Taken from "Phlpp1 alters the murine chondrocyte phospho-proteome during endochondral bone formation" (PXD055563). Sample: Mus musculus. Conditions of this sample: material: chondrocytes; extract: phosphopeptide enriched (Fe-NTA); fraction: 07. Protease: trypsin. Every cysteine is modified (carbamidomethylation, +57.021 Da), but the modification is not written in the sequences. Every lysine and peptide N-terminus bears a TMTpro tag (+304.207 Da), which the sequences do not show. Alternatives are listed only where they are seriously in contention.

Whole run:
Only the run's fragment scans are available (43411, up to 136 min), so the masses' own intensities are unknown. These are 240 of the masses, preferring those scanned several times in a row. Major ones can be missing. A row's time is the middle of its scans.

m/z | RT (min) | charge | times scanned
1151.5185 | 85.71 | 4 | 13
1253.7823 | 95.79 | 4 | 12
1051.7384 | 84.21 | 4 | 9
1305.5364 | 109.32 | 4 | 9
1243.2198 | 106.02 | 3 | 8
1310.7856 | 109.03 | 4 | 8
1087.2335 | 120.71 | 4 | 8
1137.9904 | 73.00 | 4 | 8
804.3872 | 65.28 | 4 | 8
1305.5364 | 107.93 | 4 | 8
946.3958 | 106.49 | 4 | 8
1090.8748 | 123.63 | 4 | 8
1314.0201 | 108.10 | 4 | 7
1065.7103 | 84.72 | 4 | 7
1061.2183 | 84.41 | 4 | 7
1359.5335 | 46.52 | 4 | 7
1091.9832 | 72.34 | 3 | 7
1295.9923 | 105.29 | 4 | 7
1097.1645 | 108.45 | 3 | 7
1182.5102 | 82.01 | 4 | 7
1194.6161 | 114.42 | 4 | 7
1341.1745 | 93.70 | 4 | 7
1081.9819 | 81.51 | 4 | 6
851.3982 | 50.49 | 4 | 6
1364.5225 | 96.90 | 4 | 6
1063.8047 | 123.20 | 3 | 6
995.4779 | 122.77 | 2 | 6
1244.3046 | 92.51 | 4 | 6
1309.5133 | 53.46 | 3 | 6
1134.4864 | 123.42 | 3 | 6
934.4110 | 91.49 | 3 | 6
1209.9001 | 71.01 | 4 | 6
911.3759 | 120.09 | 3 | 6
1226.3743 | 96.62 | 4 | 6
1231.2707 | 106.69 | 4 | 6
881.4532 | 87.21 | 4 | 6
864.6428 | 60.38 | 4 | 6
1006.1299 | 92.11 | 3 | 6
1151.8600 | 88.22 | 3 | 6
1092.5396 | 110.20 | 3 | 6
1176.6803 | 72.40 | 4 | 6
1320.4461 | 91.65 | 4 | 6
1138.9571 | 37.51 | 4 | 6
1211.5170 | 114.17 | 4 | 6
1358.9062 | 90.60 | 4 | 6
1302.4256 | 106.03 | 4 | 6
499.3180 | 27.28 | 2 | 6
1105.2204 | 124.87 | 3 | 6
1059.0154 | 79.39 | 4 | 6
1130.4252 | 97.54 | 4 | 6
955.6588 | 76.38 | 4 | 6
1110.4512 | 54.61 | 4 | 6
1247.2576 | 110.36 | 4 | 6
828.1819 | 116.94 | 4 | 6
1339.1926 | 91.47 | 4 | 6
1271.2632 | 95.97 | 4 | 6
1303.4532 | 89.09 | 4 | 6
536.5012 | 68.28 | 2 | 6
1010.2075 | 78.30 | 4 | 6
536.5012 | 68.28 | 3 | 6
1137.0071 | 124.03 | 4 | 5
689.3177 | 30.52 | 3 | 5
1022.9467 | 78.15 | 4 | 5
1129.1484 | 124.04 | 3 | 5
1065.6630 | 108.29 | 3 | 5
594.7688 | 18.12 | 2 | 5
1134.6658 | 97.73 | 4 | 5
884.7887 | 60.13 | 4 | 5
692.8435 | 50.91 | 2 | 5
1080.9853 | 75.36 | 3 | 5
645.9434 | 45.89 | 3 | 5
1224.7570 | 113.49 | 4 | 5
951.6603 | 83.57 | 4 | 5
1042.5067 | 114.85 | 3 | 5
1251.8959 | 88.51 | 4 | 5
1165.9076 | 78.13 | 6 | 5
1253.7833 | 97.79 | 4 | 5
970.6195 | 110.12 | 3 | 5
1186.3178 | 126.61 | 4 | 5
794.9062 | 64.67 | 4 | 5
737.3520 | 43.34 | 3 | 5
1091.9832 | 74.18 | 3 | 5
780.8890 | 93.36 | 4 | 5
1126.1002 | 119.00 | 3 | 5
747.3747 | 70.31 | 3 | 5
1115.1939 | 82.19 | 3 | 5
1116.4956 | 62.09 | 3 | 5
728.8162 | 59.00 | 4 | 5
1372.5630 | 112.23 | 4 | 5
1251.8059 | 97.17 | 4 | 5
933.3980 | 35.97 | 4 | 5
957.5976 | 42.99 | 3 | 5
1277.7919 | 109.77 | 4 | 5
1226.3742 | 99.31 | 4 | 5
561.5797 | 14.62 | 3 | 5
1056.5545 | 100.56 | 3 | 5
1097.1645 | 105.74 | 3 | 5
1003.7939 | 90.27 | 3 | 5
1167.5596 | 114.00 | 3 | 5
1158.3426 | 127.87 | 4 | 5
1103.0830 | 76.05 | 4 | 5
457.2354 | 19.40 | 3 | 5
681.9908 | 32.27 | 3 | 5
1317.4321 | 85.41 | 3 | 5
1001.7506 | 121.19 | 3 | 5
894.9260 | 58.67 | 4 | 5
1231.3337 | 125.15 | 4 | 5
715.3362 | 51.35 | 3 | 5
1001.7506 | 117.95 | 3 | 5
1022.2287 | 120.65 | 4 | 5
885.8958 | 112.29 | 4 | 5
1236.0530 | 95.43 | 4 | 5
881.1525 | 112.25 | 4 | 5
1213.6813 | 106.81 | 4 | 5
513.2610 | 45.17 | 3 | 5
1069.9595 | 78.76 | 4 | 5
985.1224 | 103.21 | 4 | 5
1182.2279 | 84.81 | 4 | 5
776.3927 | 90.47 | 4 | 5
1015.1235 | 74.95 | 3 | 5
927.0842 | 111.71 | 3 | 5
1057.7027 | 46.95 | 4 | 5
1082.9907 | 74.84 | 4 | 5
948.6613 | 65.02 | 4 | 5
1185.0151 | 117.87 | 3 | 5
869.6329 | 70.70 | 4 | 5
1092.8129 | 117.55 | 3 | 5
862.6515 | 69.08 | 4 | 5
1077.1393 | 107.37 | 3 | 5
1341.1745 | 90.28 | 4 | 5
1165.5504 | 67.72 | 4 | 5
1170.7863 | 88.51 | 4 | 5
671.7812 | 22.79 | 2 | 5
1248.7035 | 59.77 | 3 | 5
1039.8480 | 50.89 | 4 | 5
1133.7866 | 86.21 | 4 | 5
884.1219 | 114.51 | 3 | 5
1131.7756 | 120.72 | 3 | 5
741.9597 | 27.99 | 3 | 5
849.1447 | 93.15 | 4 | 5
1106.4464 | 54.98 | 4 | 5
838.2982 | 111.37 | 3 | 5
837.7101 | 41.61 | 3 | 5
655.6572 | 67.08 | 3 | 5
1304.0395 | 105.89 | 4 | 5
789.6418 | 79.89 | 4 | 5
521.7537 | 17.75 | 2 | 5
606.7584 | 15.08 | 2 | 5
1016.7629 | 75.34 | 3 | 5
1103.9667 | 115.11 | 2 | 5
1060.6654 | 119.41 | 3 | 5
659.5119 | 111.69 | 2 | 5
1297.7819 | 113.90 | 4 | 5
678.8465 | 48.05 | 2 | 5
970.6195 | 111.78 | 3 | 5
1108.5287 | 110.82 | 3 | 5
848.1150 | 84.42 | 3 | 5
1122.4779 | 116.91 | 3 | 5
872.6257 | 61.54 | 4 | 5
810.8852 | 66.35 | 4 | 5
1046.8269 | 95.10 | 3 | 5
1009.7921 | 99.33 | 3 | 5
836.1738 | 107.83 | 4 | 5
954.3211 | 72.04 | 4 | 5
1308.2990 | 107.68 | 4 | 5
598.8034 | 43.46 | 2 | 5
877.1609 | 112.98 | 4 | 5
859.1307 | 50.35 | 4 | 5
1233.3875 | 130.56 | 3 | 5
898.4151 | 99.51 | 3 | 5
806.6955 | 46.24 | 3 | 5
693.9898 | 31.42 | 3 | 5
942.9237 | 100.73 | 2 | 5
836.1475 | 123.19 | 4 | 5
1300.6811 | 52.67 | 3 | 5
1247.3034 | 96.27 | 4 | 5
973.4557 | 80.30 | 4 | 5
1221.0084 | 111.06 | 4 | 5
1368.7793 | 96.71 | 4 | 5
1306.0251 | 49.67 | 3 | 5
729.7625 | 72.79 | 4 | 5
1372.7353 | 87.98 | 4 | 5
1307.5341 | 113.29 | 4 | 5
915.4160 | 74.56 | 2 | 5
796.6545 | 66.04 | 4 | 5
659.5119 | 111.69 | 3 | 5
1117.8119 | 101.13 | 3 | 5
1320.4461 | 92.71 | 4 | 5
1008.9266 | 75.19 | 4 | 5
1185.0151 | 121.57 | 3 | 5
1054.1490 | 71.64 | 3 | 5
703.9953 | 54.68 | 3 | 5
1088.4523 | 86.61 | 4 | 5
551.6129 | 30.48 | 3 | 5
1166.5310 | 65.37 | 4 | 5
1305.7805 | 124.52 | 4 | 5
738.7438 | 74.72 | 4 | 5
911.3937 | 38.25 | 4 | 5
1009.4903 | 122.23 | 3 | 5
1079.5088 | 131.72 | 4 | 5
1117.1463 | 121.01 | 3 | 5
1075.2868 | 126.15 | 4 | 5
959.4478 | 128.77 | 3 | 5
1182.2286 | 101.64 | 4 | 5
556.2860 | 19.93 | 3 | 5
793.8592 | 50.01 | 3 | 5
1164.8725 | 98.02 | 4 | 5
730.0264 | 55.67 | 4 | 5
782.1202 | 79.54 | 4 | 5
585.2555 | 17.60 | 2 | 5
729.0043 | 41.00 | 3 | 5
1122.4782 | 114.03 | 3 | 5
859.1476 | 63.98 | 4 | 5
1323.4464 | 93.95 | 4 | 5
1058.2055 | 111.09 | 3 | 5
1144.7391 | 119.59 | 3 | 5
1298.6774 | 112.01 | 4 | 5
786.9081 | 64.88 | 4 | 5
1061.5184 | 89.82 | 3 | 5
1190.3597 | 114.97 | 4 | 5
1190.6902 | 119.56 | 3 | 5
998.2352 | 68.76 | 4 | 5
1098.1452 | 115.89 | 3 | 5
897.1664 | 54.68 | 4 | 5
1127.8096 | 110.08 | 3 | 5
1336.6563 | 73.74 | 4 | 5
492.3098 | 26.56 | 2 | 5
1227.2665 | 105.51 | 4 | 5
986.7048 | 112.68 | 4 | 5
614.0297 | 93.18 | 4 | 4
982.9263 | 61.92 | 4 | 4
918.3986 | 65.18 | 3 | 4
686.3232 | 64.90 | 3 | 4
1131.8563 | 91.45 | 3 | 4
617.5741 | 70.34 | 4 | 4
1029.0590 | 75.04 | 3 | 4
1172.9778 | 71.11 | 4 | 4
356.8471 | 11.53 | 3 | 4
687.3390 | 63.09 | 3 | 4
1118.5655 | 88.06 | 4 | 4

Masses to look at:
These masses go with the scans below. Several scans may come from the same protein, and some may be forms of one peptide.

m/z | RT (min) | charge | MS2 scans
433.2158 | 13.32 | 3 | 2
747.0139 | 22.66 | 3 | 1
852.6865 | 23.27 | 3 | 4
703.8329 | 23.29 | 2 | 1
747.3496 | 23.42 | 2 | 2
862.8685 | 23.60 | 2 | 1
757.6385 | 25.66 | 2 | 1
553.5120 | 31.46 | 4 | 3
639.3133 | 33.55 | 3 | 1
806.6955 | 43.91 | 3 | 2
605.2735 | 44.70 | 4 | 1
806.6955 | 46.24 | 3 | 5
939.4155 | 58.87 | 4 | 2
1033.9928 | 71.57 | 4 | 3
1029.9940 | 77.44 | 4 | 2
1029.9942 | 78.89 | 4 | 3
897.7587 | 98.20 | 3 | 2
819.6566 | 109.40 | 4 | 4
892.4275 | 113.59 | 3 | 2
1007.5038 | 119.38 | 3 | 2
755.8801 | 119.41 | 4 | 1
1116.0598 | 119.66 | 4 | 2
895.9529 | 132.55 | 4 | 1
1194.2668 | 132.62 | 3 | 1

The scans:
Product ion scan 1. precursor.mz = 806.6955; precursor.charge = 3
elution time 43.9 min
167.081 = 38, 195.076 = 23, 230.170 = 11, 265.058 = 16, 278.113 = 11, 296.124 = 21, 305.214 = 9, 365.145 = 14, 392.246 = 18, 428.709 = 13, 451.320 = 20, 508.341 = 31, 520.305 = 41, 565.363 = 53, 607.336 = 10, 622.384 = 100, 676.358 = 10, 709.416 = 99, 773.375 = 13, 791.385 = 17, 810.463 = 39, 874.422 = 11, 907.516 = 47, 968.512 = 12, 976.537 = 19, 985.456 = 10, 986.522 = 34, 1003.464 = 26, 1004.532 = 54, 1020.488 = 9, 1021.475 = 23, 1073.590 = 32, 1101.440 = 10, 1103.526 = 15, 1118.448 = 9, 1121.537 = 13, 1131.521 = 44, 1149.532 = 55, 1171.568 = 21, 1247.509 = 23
Matched peaks: 451.320 y1, 508.341 y2, 565.363 y3, 622.384 y4, 709.416 y5, 810.463 y6, 907.516 y7, 1171.568 y9, 392.246 b1, 520.305 b2, 607.336 b3, 1247.509 b8, 976.537 y8-H3PO4, 1073.590 y9-H3PO4, 676.358 b4-H3PO4, 791.385 b5-H3PO4, 1021.475 b7-H3PO4, 1101.440 b7-H2O, 1149.532 b8-H3PO4, 265.058 internal-PS[Phospho], 305.214 whole tag
Candidate: SQSS[Phospho]DTEQPS[Phospho]PTSGGGK (85%) or SQSSDT[Phospho]EQPS[Phospho]PTSGGGK (10%)
Protein: Eukaryotic translation initiation factor 4B (Eif4b, Q8BGD9)

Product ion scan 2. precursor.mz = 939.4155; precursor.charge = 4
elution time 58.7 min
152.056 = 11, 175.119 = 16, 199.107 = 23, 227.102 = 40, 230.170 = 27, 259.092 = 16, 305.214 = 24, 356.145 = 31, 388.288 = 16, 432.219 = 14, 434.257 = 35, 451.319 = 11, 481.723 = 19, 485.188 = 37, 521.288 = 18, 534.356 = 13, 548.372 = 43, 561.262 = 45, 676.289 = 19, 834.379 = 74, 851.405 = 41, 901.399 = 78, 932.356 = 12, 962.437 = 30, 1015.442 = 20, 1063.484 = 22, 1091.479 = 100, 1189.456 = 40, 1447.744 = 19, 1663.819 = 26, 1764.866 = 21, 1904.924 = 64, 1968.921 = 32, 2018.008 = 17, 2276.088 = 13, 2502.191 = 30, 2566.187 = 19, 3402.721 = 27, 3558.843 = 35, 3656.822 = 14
Matched peaks: 175.119 y1, 432.219 y3, 561.262 y4, 676.289 y5, 901.399 y7, 1015.442 y8, 1447.744 y9, 1663.819 y11, 1764.866 y12, 1968.921 y14, 2566.187 y19, 434.257 b1, 521.288 b2, 932.356 b5, 1189.456 b7, 1904.924 y14-CH4SO, 2018.008 y15-CH4SO, 2276.088 y17-CH4SO, 2502.191 y19-CH4SO, 834.379 b5-H3PO4, 962.437 b6-H3PO4, 1091.479 b7-H3PO4, 199.107 internal-EP-CO, 227.102 internal-EP, 259.092 internal-EE, 356.145 internal-EPE, 485.188 internal-EPEE, 305.214 whole tag
Candidate: ESES[Phospho]DQEPEEEIGM[Oxidation]TSEKNPQDEQER (90%) or ES[Phospho]ESDQEPEEEIGM[Oxidation]TSEKNPQDEQER (5%)
Protein: a variant or close relative of Ankyrin-2 (Ank2, Q8C8R3)

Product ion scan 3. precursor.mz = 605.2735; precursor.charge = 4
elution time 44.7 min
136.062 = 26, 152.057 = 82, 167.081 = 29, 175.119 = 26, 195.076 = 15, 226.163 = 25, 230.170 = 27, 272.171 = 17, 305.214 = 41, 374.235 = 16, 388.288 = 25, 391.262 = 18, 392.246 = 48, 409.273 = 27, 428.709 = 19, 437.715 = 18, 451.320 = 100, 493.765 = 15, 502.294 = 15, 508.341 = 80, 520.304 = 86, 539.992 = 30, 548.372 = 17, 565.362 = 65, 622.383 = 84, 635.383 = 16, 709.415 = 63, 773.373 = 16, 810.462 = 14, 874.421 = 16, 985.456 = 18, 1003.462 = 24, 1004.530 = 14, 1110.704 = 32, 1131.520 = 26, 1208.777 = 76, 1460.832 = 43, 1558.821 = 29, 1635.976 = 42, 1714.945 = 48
Matched peaks: 451.320 y1, 226.163 y1 2+, 508.341 y2, 565.362 y3, 622.383 y4, 709.415 y5, 810.462 y6, 392.246 b1, 520.304 b2, 502.294 b2-H2O, 305.214 whole tag
Candidate: SQSS[Phospho]DTEQPS[Phospho]PTSGGGK (25%) or SQS[Phospho]S[Phospho]DTEQPSPTSGGGK (25%) or SQS[Phospho]SDTEQPS[Phospho]PTSGGGK (15%) or SQSSDT[Phospho]EQPS[Phospho]PTSGGGK (10%)
Protein: Eukaryotic translation initiation factor 4B (Eif4b, Q8BGD9), if the peptide is right

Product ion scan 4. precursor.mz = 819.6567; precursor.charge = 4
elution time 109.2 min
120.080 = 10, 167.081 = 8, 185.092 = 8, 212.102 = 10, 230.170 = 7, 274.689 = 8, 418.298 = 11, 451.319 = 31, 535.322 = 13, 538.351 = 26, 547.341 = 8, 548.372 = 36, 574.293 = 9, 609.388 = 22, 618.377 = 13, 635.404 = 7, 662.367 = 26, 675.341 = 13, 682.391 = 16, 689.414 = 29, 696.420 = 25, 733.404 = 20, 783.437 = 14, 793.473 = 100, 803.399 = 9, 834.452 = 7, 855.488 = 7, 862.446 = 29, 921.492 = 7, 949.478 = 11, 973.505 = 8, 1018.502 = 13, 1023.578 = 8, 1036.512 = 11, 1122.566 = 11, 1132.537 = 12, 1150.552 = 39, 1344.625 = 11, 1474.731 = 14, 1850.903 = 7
Matched peaks: 574.293 y6, 675.341 y7, 803.399 y8, 973.505 y10, 418.298 b1, 618.377 b3, 689.414 b4, 855.488 b6-H3PO4, 1023.578 b8-H3PO4, 120.080 immonium F
Candidate: LAEAPS[Phospho]PAPTPSPTPLEDFGLQTSASPGR (80%)
Protein: Protein scribble homolog (Scrib, Q80U72), if the peptide is right

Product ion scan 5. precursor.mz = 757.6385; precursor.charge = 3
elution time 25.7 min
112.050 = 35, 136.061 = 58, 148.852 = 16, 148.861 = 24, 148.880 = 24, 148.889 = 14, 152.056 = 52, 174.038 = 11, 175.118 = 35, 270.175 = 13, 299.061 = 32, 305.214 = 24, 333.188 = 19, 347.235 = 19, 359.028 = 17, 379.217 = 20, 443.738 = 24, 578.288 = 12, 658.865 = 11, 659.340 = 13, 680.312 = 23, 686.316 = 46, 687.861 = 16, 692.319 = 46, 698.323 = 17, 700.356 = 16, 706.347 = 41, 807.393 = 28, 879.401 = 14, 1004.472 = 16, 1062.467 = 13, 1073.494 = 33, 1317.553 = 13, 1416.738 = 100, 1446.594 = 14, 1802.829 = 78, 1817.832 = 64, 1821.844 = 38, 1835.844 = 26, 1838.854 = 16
Matched peaks: 175.118 y1, 578.288 y6, 706.347 y8, 807.393 y9, 1004.472 y11-H3PO4, 305.214 whole tag
Candidate: SRTGS[Phospho]ES[Phospho]S[Phospho]QTGASATSGR (25%) or S[Phospho]RTGSES[Phospho]S[Phospho]QTGASATSGR (20%) or S[Phospho]RTGS[Phospho]ESS[Phospho]QTGASATSGR (10%) or SRT[Phospho]GSES[Phospho]S[Phospho]QTGASATSGR (10%)
Protein: Eukaryotic translation initiation factor 4B (Eif4b, Q8BGD9), if the peptide is right

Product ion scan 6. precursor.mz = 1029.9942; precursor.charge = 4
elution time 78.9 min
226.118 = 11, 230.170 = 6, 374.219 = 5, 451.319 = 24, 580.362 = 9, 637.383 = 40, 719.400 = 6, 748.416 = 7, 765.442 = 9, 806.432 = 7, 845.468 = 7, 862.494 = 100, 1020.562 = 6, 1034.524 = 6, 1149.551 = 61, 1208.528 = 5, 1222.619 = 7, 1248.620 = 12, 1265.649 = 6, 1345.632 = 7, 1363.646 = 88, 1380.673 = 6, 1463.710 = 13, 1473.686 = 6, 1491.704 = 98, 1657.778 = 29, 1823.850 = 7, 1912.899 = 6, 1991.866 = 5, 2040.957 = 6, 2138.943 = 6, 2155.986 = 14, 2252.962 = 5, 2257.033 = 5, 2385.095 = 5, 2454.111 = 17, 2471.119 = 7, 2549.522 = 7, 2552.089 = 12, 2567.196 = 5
Matched peaks: 451.319 y1, 580.362 y2, 637.383 y3, 765.442 y4, 862.494 y5, 1020.562 y7, 1222.619 y9, 719.400 b3, 806.432 b4, 1034.524 b6, 1149.551 b7, 1248.620 b8, 1363.646 b9, 1491.704 b10, 2138.943 b16, 748.416 y4-NH3, 374.219 y4-H2O 2+, 845.468 y5-NH3, 1345.632 b9-H2O, 1473.686 b10-H2O, 1657.778 b12-H3PO4, 1912.899 b15-H3PO4, 2040.957 b16-H3PO4, 2155.986 b17-H3PO4, 2257.033 b18-H3PO4, 2385.095 b19-H3PO4, 2552.089 b20-H2O, 1463.710 a10, 226.118 internal-QP
Candidate: REESPMDVDQPS[Phospho]PSAQDTQSIVISDGTPQGEK (90%) or REESPMDVDQPSPS[Phospho]AQDTQSIVISDGTPQGEK (10%)
Protein: E3 ubiquitin-protein ligase HUWE1 (Huwe1, Q7TMY8)

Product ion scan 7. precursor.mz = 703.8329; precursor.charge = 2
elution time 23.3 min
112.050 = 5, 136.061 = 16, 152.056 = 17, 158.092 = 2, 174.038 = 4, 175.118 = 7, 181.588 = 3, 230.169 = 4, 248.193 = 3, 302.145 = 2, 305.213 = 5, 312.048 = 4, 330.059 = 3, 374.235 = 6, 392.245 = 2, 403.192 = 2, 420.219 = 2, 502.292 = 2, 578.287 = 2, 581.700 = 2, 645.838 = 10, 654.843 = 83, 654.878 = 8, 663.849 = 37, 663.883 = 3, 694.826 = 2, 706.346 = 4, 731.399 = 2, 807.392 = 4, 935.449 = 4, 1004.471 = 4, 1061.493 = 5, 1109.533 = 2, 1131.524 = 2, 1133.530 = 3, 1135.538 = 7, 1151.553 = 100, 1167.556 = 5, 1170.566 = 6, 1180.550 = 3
Matched peaks: 175.118 y1, 420.219 y4, 578.287 y6, 706.346 y8, 807.392 y9, 935.449 y10, 158.092 y1-NH3, 302.145 y3-NH3, 403.192 y4-NH3, 502.292 b2-H3PO4, 731.399 b5-H3PO4, 654.843 precursor-H3PO4 2+, 694.826 precursor-H2O 2+, 305.213 whole tag
Candidate: S[Phospho]QTGASATSGR (95%)
Protein: Eukaryotic translation initiation factor 4B (Eif4b, Q8BGD9)

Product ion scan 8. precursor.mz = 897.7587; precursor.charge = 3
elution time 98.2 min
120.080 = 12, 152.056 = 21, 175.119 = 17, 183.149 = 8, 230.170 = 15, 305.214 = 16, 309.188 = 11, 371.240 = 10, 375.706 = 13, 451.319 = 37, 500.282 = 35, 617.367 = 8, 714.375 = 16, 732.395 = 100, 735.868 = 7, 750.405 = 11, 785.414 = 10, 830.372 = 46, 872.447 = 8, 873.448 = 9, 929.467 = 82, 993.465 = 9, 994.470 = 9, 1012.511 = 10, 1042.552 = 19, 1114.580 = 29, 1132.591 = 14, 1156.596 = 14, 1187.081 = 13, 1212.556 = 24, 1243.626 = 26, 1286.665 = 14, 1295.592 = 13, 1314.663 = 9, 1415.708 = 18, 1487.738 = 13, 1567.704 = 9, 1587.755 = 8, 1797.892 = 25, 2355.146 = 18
Matched peaks: 175.119 y1, 993.465 y9, 830.372 b4, 1212.556 b8, 371.240 y3-CH4SO, 714.375 y6-CH4SO, 785.414 y7-CH4SO, 872.447 y8-CH4SO, 929.467 y9-CH4SO, 1042.552 y10-CH4SO, 1156.596 y11-CH4SO, 1243.626 y12-CH4SO, 1314.663 y13-CH4SO, 1415.708 y14-CH4SO, 1587.755 y16-CH4SO, 1797.892 y18-CH4SO, 617.367 b3-H3PO4, 309.188 b3-H3PO4 2+, 732.395 b4-H3PO4, 500.282 b7-H3PO4 2+, 1114.580 b8-H3PO4, 1295.592 b9-H2O, 1286.665 b10-H3PO4, 1487.738 b12-H3PO4, 1567.704 b12-H2O, 305.214 whole tag, 873.448 y8-CH4SO isotope, 994.470 y9 isotope
Candidate: RSS[Phospho]DPLGDTASNLGSAVDELM[Oxidation]R (45%) or RS[Phospho]SDPLGDTASNLGSAVDELM[Oxidation]R (45%)
Protein: E3 ubiquitin-protein ligase HUWE1 (Huwe1, Q7TMY8)

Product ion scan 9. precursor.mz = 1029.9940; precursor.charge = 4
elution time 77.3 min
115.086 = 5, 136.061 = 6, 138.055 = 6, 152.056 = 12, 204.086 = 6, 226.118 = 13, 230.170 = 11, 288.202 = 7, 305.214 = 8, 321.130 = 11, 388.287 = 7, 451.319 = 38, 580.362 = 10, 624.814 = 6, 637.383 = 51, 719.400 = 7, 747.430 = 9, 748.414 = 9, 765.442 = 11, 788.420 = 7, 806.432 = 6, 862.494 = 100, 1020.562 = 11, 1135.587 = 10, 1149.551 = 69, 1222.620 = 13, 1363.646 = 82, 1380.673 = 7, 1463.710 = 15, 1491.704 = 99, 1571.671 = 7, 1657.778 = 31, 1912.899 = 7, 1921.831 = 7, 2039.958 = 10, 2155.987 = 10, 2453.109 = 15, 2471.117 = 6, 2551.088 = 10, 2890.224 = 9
Same precursor as scan 6, but 2 min earlier. The peaks in common include that scan's b10, y1, y2, y3, y4, y5, y7 and y9.
Matched peaks: 451.319 y1, 580.362 y2, 637.383 y3, 765.442 y4, 862.494 y5, 1020.562 y7, 1135.587 y8, 1222.620 y9, 719.400 b3, 806.432 b4, 1149.551 b7, 624.814 b8 2+, 1363.646 b9, 1491.704 b10, 747.430 y4-H2O, 748.414 y4-NH3, 788.420 b4-H2O, 1657.778 b12-H3PO4, 1921.831 b14-H2O, 1912.899 b15-H3PO4, 2155.987 b17-H3PO4, 1463.710 a10, 226.118 internal-QP, 305.214 whole tag
Candidate: REESPMDVDQPS[Phospho]PSAQDTQSIVISDGTPQGEK (90%) or REESPMDVDQPSPS[Phospho]AQDTQSIVISDGTPQGEK (5%)
Protein: E3 ubiquitin-protein ligase HUWE1 (Huwe1, Q7TMY8)

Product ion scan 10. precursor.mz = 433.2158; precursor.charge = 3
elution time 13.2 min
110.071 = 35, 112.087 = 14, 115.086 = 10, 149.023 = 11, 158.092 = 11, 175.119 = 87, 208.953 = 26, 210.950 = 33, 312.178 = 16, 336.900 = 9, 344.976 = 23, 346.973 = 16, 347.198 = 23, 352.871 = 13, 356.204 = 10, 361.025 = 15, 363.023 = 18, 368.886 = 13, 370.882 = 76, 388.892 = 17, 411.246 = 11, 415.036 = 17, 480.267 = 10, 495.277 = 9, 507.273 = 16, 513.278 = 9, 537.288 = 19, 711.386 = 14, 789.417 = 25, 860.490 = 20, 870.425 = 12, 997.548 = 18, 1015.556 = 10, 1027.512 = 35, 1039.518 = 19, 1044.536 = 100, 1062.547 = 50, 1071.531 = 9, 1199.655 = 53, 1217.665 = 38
Matched peaks: 175.119 y1, 312.178 y2, 411.246 y3, 507.273 b2, 158.092 y1-NH3, 480.267 y4-H3PO4, 537.288 y5-H3PO4, 347.198 y6-H3PO4 2+, 789.417 b5-H3PO4, 513.278 b7-H3PO4 2+, 110.071 immonium H, 112.087 immonium R-NH3
Candidate: SDRGS[Phospho]VHR (99%)
Protein: IQ motif and SEC7 domain-containing protein 2 (Iqsec2, Q5DU25)

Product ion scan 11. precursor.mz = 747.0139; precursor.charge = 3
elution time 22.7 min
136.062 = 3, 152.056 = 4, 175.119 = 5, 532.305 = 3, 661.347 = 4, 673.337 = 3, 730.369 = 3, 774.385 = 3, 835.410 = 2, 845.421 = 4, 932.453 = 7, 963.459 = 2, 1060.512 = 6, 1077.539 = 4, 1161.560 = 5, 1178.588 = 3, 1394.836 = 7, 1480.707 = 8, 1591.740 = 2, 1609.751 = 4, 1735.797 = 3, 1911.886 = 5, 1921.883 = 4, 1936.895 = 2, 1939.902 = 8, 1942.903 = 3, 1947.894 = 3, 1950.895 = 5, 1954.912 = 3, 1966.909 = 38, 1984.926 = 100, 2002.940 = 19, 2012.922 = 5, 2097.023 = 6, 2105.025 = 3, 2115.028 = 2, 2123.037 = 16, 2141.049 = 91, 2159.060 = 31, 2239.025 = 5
Matched peaks: 175.119 y1, 1077.539 y11, 1178.588 y12, 1480.707 y15, 1609.751 y16, 673.337 y6-NH3, 774.385 y7-NH3, 845.421 y8-NH3, 932.453 y9-NH3, 1060.512 y11-NH3, 1161.560 y12-NH3, 1591.740 y16-H2O, 1735.797 y18-H3PO4, 532.305 b3-H3PO4, 661.347 b4-H3PO4, 835.410 b6-H3PO4, 2239.025 precursor
Candidate: TGS[Phospho]ESSQTGASATSGRNTR (65%) or T[Phospho]GSESSQTGASATSGRNTR (20%)
Protein: Eukaryotic translation initiation factor 4B (Eif4b, Q8BGD9)

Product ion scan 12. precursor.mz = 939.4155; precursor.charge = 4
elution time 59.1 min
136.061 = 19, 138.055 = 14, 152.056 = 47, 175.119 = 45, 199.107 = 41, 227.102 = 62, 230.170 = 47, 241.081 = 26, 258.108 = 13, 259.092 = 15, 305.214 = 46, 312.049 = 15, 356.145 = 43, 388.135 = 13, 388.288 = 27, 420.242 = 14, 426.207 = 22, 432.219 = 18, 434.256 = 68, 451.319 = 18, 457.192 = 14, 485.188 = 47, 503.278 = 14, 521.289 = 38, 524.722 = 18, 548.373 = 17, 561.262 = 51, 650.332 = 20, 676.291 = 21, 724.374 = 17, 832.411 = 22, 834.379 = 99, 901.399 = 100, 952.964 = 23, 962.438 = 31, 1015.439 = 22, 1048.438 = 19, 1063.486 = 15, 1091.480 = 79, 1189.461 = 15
The same precursor as scan 2 and at about the same time. The peaks in common include scan 2's b2, b7, y1, y3, y4, y5, y7 and y8.
Matched peaks: 175.119 y1, 432.219 y3, 561.262 y4, 676.291 y5, 901.399 y7, 1015.439 y8, 724.374 y9 2+, 832.411 y11 2+, 434.256 b1, 521.289 b2, 650.332 b3, 1189.461 b7, 503.278 b2-H2O, 834.379 b5-H3PO4, 962.438 b6-H3PO4, 1091.480 b7-H3PO4, 199.107 internal-EP-CO, 227.102 internal-EP, 241.081 internal-EE-H2O, 258.108 internal-QE, 259.092 internal-EE, 356.145 internal-EPE, 388.135 internal-EEE, 485.188 internal-EPEE, 305.214 whole tag
Candidate: ESES[Phospho]DQEPEEEIGM[Oxidation]TSEKNPQDEQER (99%)
Protein: a variant or close relative of Ankyrin-2 (Ank2, Q8C8R3)

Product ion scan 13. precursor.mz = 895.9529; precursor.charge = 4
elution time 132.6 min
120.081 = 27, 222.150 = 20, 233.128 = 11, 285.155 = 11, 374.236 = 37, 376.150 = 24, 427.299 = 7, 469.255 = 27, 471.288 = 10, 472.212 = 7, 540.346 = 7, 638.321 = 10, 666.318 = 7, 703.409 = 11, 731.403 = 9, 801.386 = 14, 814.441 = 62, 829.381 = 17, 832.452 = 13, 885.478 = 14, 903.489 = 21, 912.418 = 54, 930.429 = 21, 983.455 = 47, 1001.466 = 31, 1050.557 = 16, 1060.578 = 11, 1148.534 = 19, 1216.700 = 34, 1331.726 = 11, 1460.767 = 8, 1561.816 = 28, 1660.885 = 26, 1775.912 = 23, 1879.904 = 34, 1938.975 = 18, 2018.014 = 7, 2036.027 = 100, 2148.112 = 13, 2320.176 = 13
Matched peaks: 469.255 y3, 1216.700 y7, 1331.726 y8, 1460.767 y9, 1561.816 y10, 1660.885 y11, 1775.912 y12, 1938.975 y13, 2036.027 y14, 2320.176 y17, 472.212 b1, 666.318 b3, 829.381 b4, 930.429 b5, 1001.466 b6, 1148.534 b7, 2018.014 y14-H2O, 471.288 b2-H3PO4, 731.403 b4-H3PO4, 832.452 b5-H3PO4, 912.418 b5-H2O, 903.489 b6-H3PO4, 983.455 b6-H2O, 1050.557 b7-H3PO4, 638.321 a3, 801.386 a4, 285.155 internal-LGN, 376.150 internal-PYD, 120.081 immonium F
Candidate: S[Phospho]PPYTAFLGNLPYDVTEDSIKDFFR (99%)
Protein: Eukaryotic translation initiation factor 4B (Eif4b, Q8BGD9)

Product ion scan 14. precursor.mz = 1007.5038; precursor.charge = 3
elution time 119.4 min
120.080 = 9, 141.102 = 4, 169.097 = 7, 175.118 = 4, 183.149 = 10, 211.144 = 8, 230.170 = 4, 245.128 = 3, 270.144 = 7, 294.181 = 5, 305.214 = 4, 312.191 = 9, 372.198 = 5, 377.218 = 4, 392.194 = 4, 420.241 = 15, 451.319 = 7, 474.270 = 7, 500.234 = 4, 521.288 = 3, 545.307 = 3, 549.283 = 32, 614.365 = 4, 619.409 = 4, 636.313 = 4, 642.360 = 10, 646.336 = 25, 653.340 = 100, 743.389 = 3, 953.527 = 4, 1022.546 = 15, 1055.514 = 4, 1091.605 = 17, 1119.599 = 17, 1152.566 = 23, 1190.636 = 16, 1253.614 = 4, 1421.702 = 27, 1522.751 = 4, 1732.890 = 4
Matched peaks: 175.118 y1, 653.340 y5, 1055.514 y9, 1152.566 y10, 1253.614 y11, 1421.702 y13, 1522.751 y14, 1732.890 y16, 420.241 b1, 549.283 b2, 646.336 b3, 743.389 b4, 953.527 b6, 392.194 y3-NH3, 636.313 y5-NH3, 1022.546 b7-H3PO4, 1119.599 b8-H3PO4, 1190.636 b9-H3PO4, 521.288 a2, 141.102 internal-PA-CO, 169.097 internal-PA, 183.149 internal-PL-CO, 211.144 internal-PL, 245.128 internal-PF, 270.144 internal-TPA, 294.181 internal-PLT-H2O, 312.191 internal-PLT, 500.234 internal-PSSLD, 120.080 immonium F, 305.214 whole tag
Candidate: DEPPPLS[Phospho]PAPLTPATPSSLDPFFSR (99%)
Protein: E3 ubiquitin-protein ligase HUWE1 (Huwe1, Q7TMY8)

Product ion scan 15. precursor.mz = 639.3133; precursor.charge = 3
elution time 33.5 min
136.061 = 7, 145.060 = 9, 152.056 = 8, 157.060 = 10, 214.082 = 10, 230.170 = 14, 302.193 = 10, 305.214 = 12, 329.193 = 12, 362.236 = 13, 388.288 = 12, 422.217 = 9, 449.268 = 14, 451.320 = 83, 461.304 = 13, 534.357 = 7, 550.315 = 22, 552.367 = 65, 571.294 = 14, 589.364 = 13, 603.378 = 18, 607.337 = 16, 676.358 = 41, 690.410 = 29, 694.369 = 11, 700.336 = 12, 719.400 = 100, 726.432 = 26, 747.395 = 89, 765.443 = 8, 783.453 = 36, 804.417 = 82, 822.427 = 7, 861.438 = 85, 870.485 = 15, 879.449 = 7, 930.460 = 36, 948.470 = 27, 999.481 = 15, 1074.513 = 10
Matched peaks: 451.320 y1, 552.367 y2, 726.432 y4, 783.453 y5, 870.485 y6, 362.236 b1, 449.268 b2, 550.315 b3, 607.337 b4, 694.369 b5, 822.427 b7, 879.449 b8, 534.357 y2-H2O, 765.443 y5-H2O, 676.358 b5-H2O, 747.395 b6-H2O, 804.417 b7-H2O, 861.438 b8-H2O, 948.470 b9-H3PO4, 145.060 internal-GS, 305.214 whole tag
Candidate: GSTGSAGGS[Phospho]SGSSTK (75%) or GSTGS[Phospho]AGGSSGSSTK (20%)
Protein: SAFB-like transcription modulator (Sltm, Q8CH25)

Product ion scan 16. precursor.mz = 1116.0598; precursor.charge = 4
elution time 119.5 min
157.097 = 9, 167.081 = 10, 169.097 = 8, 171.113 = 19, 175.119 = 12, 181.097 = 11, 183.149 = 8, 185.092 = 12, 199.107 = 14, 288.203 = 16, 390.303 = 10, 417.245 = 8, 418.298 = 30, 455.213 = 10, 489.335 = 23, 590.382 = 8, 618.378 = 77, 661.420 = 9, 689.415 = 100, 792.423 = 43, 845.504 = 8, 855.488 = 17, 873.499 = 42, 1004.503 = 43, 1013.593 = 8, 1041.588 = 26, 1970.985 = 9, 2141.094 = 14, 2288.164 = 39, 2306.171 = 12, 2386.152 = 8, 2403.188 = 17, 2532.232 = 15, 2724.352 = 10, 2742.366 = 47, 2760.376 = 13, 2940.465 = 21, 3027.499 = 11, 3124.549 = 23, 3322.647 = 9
Matched peaks: 175.119 y1, 288.203 y2, 417.245 y3, 792.423 y6, 1004.503 y8, 2386.152 y21, 418.298 b1, 489.335 b2, 618.378 b3, 689.415 b4, 873.499 b6, 1041.588 b8, 1970.985 y18-H3PO4, 2141.094 y20-H3PO4, 2288.164 y21-H3PO4, 2403.188 y22-H3PO4, 2532.232 y23-H3PO4, 2742.366 y25-H3PO4, 2940.465 y27-H3PO4, 3027.499 y28-H3PO4, 3124.549 y29-H3PO4, 3322.647 y31-H3PO4, 855.488 b6-H2O, 390.303 a1, 590.382 a3, 661.420 a4, 845.504 a6, 1013.593 a8, 157.097 internal-PS-CO, 167.081 internal-PS-H2O, 169.097 internal-AP, 171.113 internal-GL, 181.097 internal-PT-H2O, 185.092 internal-PS, 199.107 internal-PT, 455.213 internal-PLED
Candidate: LAEAPSPAPTPSPTPLEDFGLQTSASPGRLS[Phospho]PDFVEELR (55%) or LAEAPSPAPTPSPTPLEDFGLQTSAS[Phospho]PGRLSPDFVEELR (20%) or LAEAPSPAPTPSPTPLEDFGLQTS[Phospho]ASPGRLSPDFVEELR (5%) or LAEAPSPAPTPS[Phospho]PTPLEDFGLQTSASPGRLSPDFVEELR (5%)
Protein: a variant or close relative of Protein scribble homolog (Scrib, Q80U72)

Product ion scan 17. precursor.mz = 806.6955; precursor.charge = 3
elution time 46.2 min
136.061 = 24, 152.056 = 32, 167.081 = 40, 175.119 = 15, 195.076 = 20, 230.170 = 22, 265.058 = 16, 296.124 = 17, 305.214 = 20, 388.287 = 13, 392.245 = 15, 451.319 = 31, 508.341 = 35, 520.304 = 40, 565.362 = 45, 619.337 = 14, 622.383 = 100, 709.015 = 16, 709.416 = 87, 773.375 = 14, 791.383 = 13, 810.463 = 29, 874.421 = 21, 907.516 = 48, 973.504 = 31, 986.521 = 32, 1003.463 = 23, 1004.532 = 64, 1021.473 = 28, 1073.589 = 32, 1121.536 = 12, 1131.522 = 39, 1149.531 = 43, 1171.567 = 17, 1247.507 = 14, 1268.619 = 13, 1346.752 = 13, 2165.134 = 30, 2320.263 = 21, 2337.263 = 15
The same precursor as scan 1, but 2 min later. Recurring here: that scan's y1, y2, y3, y4, y5, y6, y7 and y9.
Matched peaks: 451.319 y1, 508.341 y2, 565.362 y3, 622.383 y4, 709.416 y5, 810.463 y6, 907.516 y7, 1171.567 y9, 392.245 b1, 520.304 b2, 1247.507 b8, 1073.589 y9-H3PO4, 791.383 b5-H3PO4, 1021.473 b7-H3PO4, 1149.531 b8-H3PO4, 265.058 internal-PS[Phospho], 305.214 whole tag
Candidate: SQSS[Phospho]DTEQPS[Phospho]PTSGGGK (60%) or SQS[Phospho]SDTEQPS[Phospho]PTSGGGK (25%) or SQSSDT[Phospho]EQPS[Phospho]PTSGGGK (10%)
Protein: Eukaryotic translation initiation factor 4B (Eif4b, Q8BGD9)

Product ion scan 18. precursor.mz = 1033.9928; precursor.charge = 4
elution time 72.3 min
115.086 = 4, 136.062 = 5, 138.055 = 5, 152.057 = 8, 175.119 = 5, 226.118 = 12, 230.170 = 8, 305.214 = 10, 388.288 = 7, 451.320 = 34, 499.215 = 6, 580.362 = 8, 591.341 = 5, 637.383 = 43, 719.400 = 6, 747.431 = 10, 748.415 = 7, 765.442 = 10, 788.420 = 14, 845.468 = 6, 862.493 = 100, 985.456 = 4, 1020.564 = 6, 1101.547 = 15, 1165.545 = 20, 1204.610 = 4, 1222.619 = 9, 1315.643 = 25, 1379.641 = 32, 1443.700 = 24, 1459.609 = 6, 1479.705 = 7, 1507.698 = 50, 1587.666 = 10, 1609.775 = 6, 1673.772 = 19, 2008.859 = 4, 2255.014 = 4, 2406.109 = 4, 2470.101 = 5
Relative to scan 6, the neutral mass is about 15.99 Da heavier. Recurring here: scan 6's b3, y1, y2, y3, y4, y5, y7 and y9. Shifted by that mass: that scan's b7 to 1165.545, b9 to 1379.641, b10 to 1507.698.
Matched peaks: 451.320 y1, 580.362 y2, 637.383 y3, 765.442 y4, 862.493 y5, 1020.564 y7, 1222.619 y9, 719.400 b3, 1165.545 b7, 1379.641 b9, 1507.698 b10, 747.431 y4-H2O, 748.415 y4-NH3, 845.468 y5-NH3, 1204.610 y9-H2O, 788.420 b4-H2O, 1101.547 b7-CH4SO, 1315.643 b9-CH4SO, 1443.700 b10-CH4SO, 1673.772 b12-H3PO4, 2008.859 b15-H2O, 1479.705 a10, 226.118 internal-QP, 499.215 internal-PSAQD, 305.214 whole tag
Candidate: REESPM[Oxidation]DVDQPS[Phospho]PSAQDTQSIVISDGTPQGEK (75%)
Protein: E3 ubiquitin-protein ligase HUWE1 (Huwe1, Q7TMY8), if the peptide is right

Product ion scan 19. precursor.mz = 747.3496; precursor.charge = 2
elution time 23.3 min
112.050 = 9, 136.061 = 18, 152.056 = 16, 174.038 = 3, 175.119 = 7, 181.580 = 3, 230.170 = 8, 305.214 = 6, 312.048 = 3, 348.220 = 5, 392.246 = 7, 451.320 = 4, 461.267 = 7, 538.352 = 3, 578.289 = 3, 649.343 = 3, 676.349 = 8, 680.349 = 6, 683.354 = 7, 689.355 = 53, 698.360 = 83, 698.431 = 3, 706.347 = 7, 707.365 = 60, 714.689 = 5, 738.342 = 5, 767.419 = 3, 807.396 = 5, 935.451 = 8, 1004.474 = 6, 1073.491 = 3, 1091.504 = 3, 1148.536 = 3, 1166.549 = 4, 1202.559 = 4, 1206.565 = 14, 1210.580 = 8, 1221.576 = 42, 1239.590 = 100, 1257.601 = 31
Relative to scan 7, this peptide measures about 87.03 Da heavier. Shared peaks include scan 7's y1, y6, y8, y9 and y10.
Matched peaks: 175.119 y1, 578.289 y6, 706.347 y8, 807.396 y9, 935.451 y10, 392.246 b1, 1004.474 y11-H3PO4, 461.267 b2-H3PO4, 698.360 precursor-H3PO4 2+, 738.342 precursor-H2O 2+, 305.214 whole tag
Candidate: SS[Phospho]QTGASATSGR (95%)
Protein: Eukaryotic translation initiation factor 4B (Eif4b, Q8BGD9)

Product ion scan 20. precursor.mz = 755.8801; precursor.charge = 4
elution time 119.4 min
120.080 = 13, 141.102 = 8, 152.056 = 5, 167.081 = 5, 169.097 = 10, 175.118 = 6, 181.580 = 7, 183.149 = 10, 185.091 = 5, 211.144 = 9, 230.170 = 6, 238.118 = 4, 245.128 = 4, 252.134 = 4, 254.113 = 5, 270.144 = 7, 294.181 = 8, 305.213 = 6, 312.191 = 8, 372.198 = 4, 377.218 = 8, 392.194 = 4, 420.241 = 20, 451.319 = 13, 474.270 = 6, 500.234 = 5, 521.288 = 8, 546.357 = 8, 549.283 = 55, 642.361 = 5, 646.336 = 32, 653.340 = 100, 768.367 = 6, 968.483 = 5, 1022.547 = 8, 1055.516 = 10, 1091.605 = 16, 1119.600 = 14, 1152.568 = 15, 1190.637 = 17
The same neutral mass as scan 14, at another charge and at about the same time. Recurring here: scan 14's b1, b2, b3, y1, y5, y9 and y10.
Matched peaks: 175.118 y1, 653.340 y5, 768.367 y6, 968.483 y8, 1055.516 y9, 1152.568 y10, 420.241 b1, 549.283 b2, 646.336 b3, 392.194 y3-NH3, 1022.547 b7-H3PO4, 1119.600 b8-H3PO4, 1190.637 b9-H3PO4, 521.288 a2, 141.102 internal-PA-CO, 167.081 internal-PS-H2O, 169.097 internal-PA, 183.149 internal-PL-CO, 185.091 internal-PS, 211.144 internal-PL, 245.128 internal-PF, 252.134 internal-TPA-H2O, 270.144 internal-TPA, 294.181 internal-PLT-H2O, 312.191 internal-PLT, 500.234 internal-PSSLD, 120.080 immonium F, 305.213 whole tag
Candidate: DEPPPLS[Phospho]PAPLTPATPSSLDPFFSR (90%)
Protein: E3 ubiquitin-protein ligase HUWE1 (Huwe1, Q7TMY8)

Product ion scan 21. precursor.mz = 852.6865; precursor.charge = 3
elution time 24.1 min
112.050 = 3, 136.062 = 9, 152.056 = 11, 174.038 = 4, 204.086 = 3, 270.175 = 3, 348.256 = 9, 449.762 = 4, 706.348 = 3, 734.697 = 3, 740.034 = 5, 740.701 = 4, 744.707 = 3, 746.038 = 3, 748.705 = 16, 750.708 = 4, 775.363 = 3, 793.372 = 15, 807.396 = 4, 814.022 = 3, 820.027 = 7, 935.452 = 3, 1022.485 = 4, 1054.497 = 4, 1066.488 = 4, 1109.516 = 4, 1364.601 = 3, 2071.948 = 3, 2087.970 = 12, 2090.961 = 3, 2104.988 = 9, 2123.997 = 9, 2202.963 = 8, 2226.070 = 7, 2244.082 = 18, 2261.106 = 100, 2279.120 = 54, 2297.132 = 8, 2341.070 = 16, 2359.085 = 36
Against scan 19, this peptide measures about 1062.35 Da heavier. Recurring here: that scan's y8, y9 and y10.
Matched peaks: 706.348 y8, 807.396 y9, 935.452 y10, 1022.485 y11, 1109.516 y12, 1364.601 y15-H3PO4, 820.027 precursor-H3PO4 3+
Candidate: ERS[Phospho]RT[Phospho]GS[Phospho]ESSQTGASATSGR (80%)
Protein: Eukaryotic translation initiation factor 4B (Eif4b, Q8BGD9), if the peptide is right

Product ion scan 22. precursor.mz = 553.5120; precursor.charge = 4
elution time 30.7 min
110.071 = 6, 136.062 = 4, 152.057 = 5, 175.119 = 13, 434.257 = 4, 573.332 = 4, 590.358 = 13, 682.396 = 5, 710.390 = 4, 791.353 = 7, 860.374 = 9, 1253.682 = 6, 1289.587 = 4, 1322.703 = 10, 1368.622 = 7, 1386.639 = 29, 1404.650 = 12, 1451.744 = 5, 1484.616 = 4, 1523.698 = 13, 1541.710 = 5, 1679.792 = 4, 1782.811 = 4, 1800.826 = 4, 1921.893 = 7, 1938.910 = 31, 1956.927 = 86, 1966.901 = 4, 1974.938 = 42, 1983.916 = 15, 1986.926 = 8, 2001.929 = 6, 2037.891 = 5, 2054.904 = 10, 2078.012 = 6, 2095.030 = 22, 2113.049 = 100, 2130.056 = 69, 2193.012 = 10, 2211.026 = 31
Matched peaks: 175.119 y1, 791.353 y6, 1484.616 y11, 434.257 b1, 590.358 b2, 1253.682 b7, 860.374 y7-H3PO4, 1289.587 y10-H3PO4, 1386.639 y11-H3PO4, 1523.698 y12-H3PO4, 1679.792 y13-H3PO4, 573.332 b2-NH3, 710.390 b3-NH3, 1322.703 b8-H3PO4, 1451.744 b9-H3PO4, 2211.026 precursor, 110.071 immonium H
Candidate: ERHPSWRS[Phospho]EETQER (90%) or ERHPS[Phospho]WRSEETQER (5%)
Protein: Eukaryotic translation initiation factor 4B (Eif4b, Q8BGD9)

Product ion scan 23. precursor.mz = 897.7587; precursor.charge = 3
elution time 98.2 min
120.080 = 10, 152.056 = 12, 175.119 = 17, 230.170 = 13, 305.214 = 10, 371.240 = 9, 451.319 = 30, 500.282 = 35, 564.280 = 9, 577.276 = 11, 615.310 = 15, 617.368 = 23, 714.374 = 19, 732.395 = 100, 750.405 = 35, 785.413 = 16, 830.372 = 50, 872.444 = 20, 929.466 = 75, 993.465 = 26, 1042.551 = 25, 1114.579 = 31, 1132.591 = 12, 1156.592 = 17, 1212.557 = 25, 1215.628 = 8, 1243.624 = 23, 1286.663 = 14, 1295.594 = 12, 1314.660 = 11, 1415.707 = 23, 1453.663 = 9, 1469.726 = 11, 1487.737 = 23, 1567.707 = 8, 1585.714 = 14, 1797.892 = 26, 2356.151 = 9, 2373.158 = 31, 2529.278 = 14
Matched peaks: 175.119 y1, 564.280 y4, 993.465 y9, 830.372 b4, 1212.557 b8, 1585.714 b12, 371.240 y3-CH4SO, 615.310 y5-CH4SO, 714.374 y6-CH4SO, 785.413 y7-CH4SO, 872.444 y8-CH4SO, 929.466 y9-CH4SO, 1042.551 y10-CH4SO, 1156.592 y11-CH4SO, 1243.624 y12-CH4SO, 1314.660 y13-CH4SO, 1415.707 y14-CH4SO, 1797.892 y18-CH4SO, 617.368 b3-H3PO4, 732.395 b4-H3PO4, 500.282 b7-H3PO4 2+, 1114.579 b8-H3PO4, 1215.628 b9-H3PO4, 1295.594 b9-H2O, 1286.663 b10-H3PO4, 1453.663 b11-H2O, 1487.737 b12-H3PO4, 1567.707 b12-H2O, 305.214 whole tag
Candidate: RSS[Phospho]DPLGDTASNLGSAVDELM[Oxidation]R (50%) or RS[Phospho]SDPLGDTASNLGSAVDELM[Oxidation]R (40%)
Protein: E3 ubiquitin-protein ligase HUWE1 (Huwe1, Q7TMY8)

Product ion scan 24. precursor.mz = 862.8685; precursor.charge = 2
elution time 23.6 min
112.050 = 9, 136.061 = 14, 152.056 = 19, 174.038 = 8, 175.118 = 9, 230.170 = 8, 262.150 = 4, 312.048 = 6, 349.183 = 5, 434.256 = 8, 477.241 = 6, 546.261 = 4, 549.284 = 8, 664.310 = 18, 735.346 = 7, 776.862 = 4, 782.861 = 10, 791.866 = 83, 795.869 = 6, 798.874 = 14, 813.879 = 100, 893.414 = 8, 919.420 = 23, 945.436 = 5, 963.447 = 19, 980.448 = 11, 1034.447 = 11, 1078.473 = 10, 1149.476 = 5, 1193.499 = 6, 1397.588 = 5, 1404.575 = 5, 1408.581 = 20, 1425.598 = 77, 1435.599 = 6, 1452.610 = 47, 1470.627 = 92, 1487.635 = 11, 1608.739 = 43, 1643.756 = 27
Matched peaks: 175.118 y1, 262.150 y2, 349.183 y3, 477.241 y4, 434.256 b1, 549.284 b2, 664.310 b3, 735.346 b4, 893.414 b6, 980.448 b7, 546.261 y5-H3PO4, 963.447 y10-H3PO4, 1078.473 y11-H3PO4, 1193.499 y12-H3PO4, 813.879 precursor-H3PO4 2+
Candidate: EDDASASTS[Phospho]QSSR (95%)
Protein: Eukaryotic translation initiation factor 4B (Eif4b, Q8BGD9)

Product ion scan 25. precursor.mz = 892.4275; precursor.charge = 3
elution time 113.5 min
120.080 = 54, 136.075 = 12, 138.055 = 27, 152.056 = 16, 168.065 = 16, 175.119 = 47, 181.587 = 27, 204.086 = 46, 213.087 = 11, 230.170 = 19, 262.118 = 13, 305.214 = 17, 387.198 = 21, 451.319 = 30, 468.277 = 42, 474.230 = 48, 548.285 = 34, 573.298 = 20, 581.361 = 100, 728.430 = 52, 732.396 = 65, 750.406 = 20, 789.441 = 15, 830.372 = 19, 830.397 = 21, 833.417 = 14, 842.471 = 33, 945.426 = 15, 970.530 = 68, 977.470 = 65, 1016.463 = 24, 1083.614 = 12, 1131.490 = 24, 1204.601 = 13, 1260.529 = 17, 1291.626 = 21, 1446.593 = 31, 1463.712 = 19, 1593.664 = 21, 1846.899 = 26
Matched peaks: 175.119 y1, 548.285 y4, 833.417 y7, 977.470 y9, 1204.601 y11, 1291.626 y12, 1463.712 y14, 830.372 b4, 732.396 b4-H3PO4, 305.214 whole tag
Candidate: RSS[Phospho]DPLGDTASNLGSAVDELMR (50%) or RS[Phospho]SDPLGDTASNLGSAVDELMR (40%)
Protein: E3 ubiquitin-protein ligase HUWE1 (Huwe1, Q7TMY8)

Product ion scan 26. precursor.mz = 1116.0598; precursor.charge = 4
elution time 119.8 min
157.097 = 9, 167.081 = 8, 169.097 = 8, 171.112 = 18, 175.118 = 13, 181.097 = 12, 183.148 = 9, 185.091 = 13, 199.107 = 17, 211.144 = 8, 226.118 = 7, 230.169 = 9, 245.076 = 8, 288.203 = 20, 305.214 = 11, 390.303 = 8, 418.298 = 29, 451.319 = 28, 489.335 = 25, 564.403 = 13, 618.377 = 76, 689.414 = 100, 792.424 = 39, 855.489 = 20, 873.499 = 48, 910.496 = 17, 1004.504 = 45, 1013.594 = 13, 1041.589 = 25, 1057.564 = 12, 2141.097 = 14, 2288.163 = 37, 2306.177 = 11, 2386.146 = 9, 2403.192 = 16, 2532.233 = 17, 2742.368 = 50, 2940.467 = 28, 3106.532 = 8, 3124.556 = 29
Matched peaks: 175.118 y1, 288.203 y2, 792.424 y6, 1004.504 y8, 2386.146 y21, 418.298 b1, 489.335 b2, 618.377 b3, 689.414 b4, 873.499 b6, 1041.589 b8, 2141.097 y20-H3PO4, 2288.163 y21-H3PO4, 2403.192 y22-H3PO4, 2532.233 y23-H3PO4, 2742.368 y25-H3PO4, 2940.467 y27-H3PO4, 3124.556 y29-H3PO4, 855.489 b6-H2O, 390.303 a1, 1013.594 a8, 157.097 internal-PS-CO, 167.081 internal-PS-H2O, 169.097 internal-AP, 171.112 internal-GL, 181.097 internal-PT-H2O, 183.148 internal-PL-CO, 185.091 internal-PS, 199.107 internal-PT, 211.144 internal-PL, 245.076 internal-ED, 305.214 whole tag
Candidate: LAEAPSPAPTPSPTPLEDFGLQTSASPGRLS[Phospho]PDFVEELR (55%) or LAEAPSPAPTPSPTPLEDFGLQTSAS[Phospho]PGRLSPDFVEELR (20%) or LAEAPSPAPTPSPTPLEDFGLQTS[Phospho]ASPGRLSPDFVEELR (5%)
Protein: a variant or close relative of Protein scribble homolog (Scrib, Q80U72), if the peptide is right

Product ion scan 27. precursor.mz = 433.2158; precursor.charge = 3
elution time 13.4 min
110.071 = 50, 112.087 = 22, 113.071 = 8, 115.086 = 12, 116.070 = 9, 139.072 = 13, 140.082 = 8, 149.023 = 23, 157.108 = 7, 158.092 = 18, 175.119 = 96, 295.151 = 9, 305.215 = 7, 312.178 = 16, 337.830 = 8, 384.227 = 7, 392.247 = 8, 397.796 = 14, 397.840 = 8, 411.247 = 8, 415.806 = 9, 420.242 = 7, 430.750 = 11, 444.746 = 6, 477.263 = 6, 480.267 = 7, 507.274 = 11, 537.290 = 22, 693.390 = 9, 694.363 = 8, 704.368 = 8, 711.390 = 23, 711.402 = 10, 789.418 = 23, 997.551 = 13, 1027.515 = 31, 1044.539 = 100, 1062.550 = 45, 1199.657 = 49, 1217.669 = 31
Same precursor as scan 10 and at about the same time. Shared peaks include that scan's b2, y1, y2 and y3.
Matched peaks: 175.119 y1, 312.178 y2, 411.247 y3, 392.247 b1, 507.274 b2, 157.108 y1-H2O, 158.092 y1-NH3, 295.151 y2-NH3, 480.267 y4-H3PO4, 537.290 y5-H3PO4, 693.390 y6-H3PO4, 789.418 b5-H3PO4, 444.746 b6-H3PO4 2+, 110.071 immonium H, 112.087 immonium R-NH3, 305.215 whole tag
Candidate: SDRGS[Phospho]VHR (99%)
Protein: IQ motif and SEC7 domain-containing protein 2 (Iqsec2, Q5DU25)

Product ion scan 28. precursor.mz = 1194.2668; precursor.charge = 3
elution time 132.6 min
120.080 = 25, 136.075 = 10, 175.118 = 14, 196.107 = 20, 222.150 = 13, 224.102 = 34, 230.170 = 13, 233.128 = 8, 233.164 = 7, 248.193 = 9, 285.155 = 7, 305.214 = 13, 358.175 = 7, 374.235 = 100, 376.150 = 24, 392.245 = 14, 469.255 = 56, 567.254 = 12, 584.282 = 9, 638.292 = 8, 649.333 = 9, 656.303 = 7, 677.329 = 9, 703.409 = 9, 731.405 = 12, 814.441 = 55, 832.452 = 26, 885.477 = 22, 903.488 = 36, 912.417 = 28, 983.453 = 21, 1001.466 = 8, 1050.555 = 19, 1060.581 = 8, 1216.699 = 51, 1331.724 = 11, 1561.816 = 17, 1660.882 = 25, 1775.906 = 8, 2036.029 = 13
Same neutral mass as scan 13, at another charge and at about the same time. Shared peaks include scan 13's b6, y3, y7, y8, y10, y11, y12 and y14.
Matched peaks: 175.118 y1, 469.255 y3, 584.282 y4, 1216.699 y7, 1331.724 y8, 1561.816 y10, 1660.882 y11, 1775.906 y12, 2036.029 y14, 1001.466 b6, 567.254 y4-NH3, 731.405 b4-H3PO4, 832.452 b5-H3PO4, 912.417 b5-H2O, 903.488 b6-H3PO4, 983.453 b6-H2O, 1050.555 b7-H3PO4, 285.155 internal-LGN, 358.175 internal-PPY, 376.150 internal-PYD, 677.329 internal-PPYTAF, 120.080 immonium F, 136.075 immonium Y, 305.214 whole tag
Candidate: S[Phospho]PPYTAFLGNLPYDVTEDSIKDFFR (99%)
Protein: Eukaryotic translation initiation factor 4B (Eif4b, Q8BGD9)

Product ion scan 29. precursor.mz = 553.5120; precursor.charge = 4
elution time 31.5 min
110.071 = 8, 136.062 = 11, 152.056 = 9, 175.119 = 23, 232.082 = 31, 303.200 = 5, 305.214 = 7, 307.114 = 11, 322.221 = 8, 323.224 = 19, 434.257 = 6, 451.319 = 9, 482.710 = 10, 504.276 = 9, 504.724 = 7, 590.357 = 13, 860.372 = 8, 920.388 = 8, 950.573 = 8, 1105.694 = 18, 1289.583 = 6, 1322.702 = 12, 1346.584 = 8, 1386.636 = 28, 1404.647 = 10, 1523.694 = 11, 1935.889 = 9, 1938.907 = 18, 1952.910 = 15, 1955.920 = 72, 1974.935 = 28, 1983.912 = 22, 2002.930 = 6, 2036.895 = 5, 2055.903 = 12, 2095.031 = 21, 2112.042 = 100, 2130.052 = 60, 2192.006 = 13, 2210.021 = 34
Matched peaks: 175.119 y1, 434.257 b1, 590.357 b2, 2036.895 b13, 860.372 y7-H3PO4, 1289.583 y10-H3PO4, 1386.636 y11-H3PO4, 1523.694 y12-H3PO4, 1322.702 b8-H3PO4, 1938.907 b13-H3PO4, 110.071 immonium H, 305.214 whole tag
Candidate: ERHPSWRS[Phospho]EETQER (45%) or ERHPSWRSEET[Phospho]QER (35%) or ERHPS[Phospho]WRSEETQER (20%)
Protein: Eukaryotic translation initiation factor 4B (Eif4b, Q8BGD9)

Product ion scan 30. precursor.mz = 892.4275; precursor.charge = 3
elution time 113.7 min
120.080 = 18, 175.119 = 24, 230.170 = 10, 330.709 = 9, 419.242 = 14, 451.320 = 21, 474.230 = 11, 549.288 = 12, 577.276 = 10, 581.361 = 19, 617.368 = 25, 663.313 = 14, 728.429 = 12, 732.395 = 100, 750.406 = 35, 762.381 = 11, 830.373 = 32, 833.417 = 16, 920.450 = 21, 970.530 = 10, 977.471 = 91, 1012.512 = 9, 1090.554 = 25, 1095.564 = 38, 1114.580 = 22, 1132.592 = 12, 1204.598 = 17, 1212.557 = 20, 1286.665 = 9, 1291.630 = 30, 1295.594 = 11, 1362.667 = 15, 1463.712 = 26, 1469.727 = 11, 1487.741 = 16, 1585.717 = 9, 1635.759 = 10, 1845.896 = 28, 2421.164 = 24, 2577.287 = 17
Matched peaks: 175.119 y1, 419.242 y3, 663.313 y5, 762.381 y6, 833.417 y7, 920.450 y8, 977.471 y9, 1090.554 y10, 1204.598 y11, 1291.630 y12, 1362.667 y13, 1463.712 y14, 1635.759 y16, 1845.896 y18, 830.373 b4, 1212.557 b8, 1585.717 b12, 617.368 b3-H3PO4, 732.395 b4-H3PO4, 1114.580 b8-H3PO4, 1295.594 b9-H2O, 1286.665 b10-H3PO4, 1487.741 b12-H3PO4
Candidate: RSS[Phospho]DPLGDTASNLGSAVDELMR (55%) or RS[Phospho]SDPLGDTASNLGSAVDELMR (45%)
Protein: E3 ubiquitin-protein ligase HUWE1 (Huwe1, Q7TMY8)

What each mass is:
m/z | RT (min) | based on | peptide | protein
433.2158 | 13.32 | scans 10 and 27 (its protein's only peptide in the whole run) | SDRGS[Phospho]VHR | Iqsec2 (rests on one peptide)
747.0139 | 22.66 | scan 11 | TGS[Phospho]ESSQTGASATSGRNTR (site uncertain) | Eif4b
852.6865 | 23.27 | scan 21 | ERS[Phospho]RT[Phospho]GS[Phospho]ESSQTGASATSGR (uncertain) | Eif4b, if the peptide is right
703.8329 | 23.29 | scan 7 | S[Phospho]QTGASATSGR | Eif4b
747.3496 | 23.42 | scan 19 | SS[Phospho]QTGASATSGR | Eif4b
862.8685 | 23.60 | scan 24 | EDDASASTS[Phospho]QSSR | Eif4b
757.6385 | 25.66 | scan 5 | SRTGS[Phospho]ES[Phospho]S[Phospho]QTGASATSGR (only a guess) | Eif4b, if the peptide is right
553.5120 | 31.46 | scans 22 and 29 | ERHPSWRS[Phospho]EETQER (site uncertain) | Eif4b
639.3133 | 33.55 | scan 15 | GSTGSAGGS[Phospho]SGSSTK (site uncertain) | Sltm
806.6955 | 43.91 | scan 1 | SQSS[Phospho]DTEQPS[Phospho]PTSGGGK (site uncertain) | Eif4b
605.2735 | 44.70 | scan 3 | SQSS[Phospho]DTEQPS[Phospho]PTSGGGK (only a guess) | Eif4b, if the peptide is right
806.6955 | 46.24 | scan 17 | SQSS[Phospho]DTEQPS[Phospho]PTSGGGK (site uncertain) | Eif4b
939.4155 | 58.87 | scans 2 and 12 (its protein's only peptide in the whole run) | ESES[Phospho]DQEPEEEIGM[Oxidation]TSEKNPQDEQER | a variant or close relative of Ank2 (rests on one peptide)
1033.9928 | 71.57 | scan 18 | REESPM[Oxidation]DVDQPS[Phospho]PSAQDTQSIVISDGTPQGEK (uncertain) | Huwe1, if the peptide is right
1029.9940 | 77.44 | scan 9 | REESPMDVDQPS[Phospho]PSAQDTQSIVISDGTPQGEK (site uncertain) | Huwe1
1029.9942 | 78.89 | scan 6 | REESPMDVDQPS[Phospho]PSAQDTQSIVISDGTPQGEK (site uncertain) | Huwe1
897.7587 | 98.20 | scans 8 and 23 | RSS[Phospho]DPLGDTASNLGSAVDELM[Oxidation]R (site uncertain) | Huwe1
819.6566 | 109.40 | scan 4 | LAEAPS[Phospho]PAPTPSPTPLEDFGLQTSASPGR (uncertain) | Scrib, if the peptide is right
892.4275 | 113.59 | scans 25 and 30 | RSS[Phospho]DPLGDTASNLGSAVDELMR (site uncertain) | Huwe1
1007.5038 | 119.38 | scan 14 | DEPPPLS[Phospho]PAPLTPATPSSLDPFFSR | Huwe1
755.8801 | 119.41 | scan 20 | DEPPPLS[Phospho]PAPLTPATPSSLDPFFSR | Huwe1
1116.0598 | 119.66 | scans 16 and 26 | LAEAPSPAPTPSPTPLEDFGLQTSASPGRLS[Phospho]PDFVEELR (uncertain) | a variant or close relative of Scrib, if the peptide is right
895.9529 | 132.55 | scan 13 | S[Phospho]PPYTAFLGNLPYDVTEDSIKDFFR | Eif4b
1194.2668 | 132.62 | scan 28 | S[Phospho]PPYTAFLGNLPYDVTEDSIKDFFR | Eif4b

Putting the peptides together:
- Scans 1, 7, 11, 13, 17, 19, 22, 24, 28 and 29: 7 peptides of Eukaryotic translation initiation factor 4B (Eif4b, Q8BGD9). These scans cover residues 93-117, 344-356, 402-415, 420-438 and 495-511 of its 611 residues. Scans 3, 5 and 21 may belong here too.
- Scans 6, 8, 9, 14, 20, 23, 25 and 30: 3 peptides of E3 ubiquitin-protein ligase HUWE1 (Huwe1, Q7TMY8). These scans cover residues 647-668, 3807-3838 and 3916-3940 of its 4377 residues. Scan 18 may belong here too.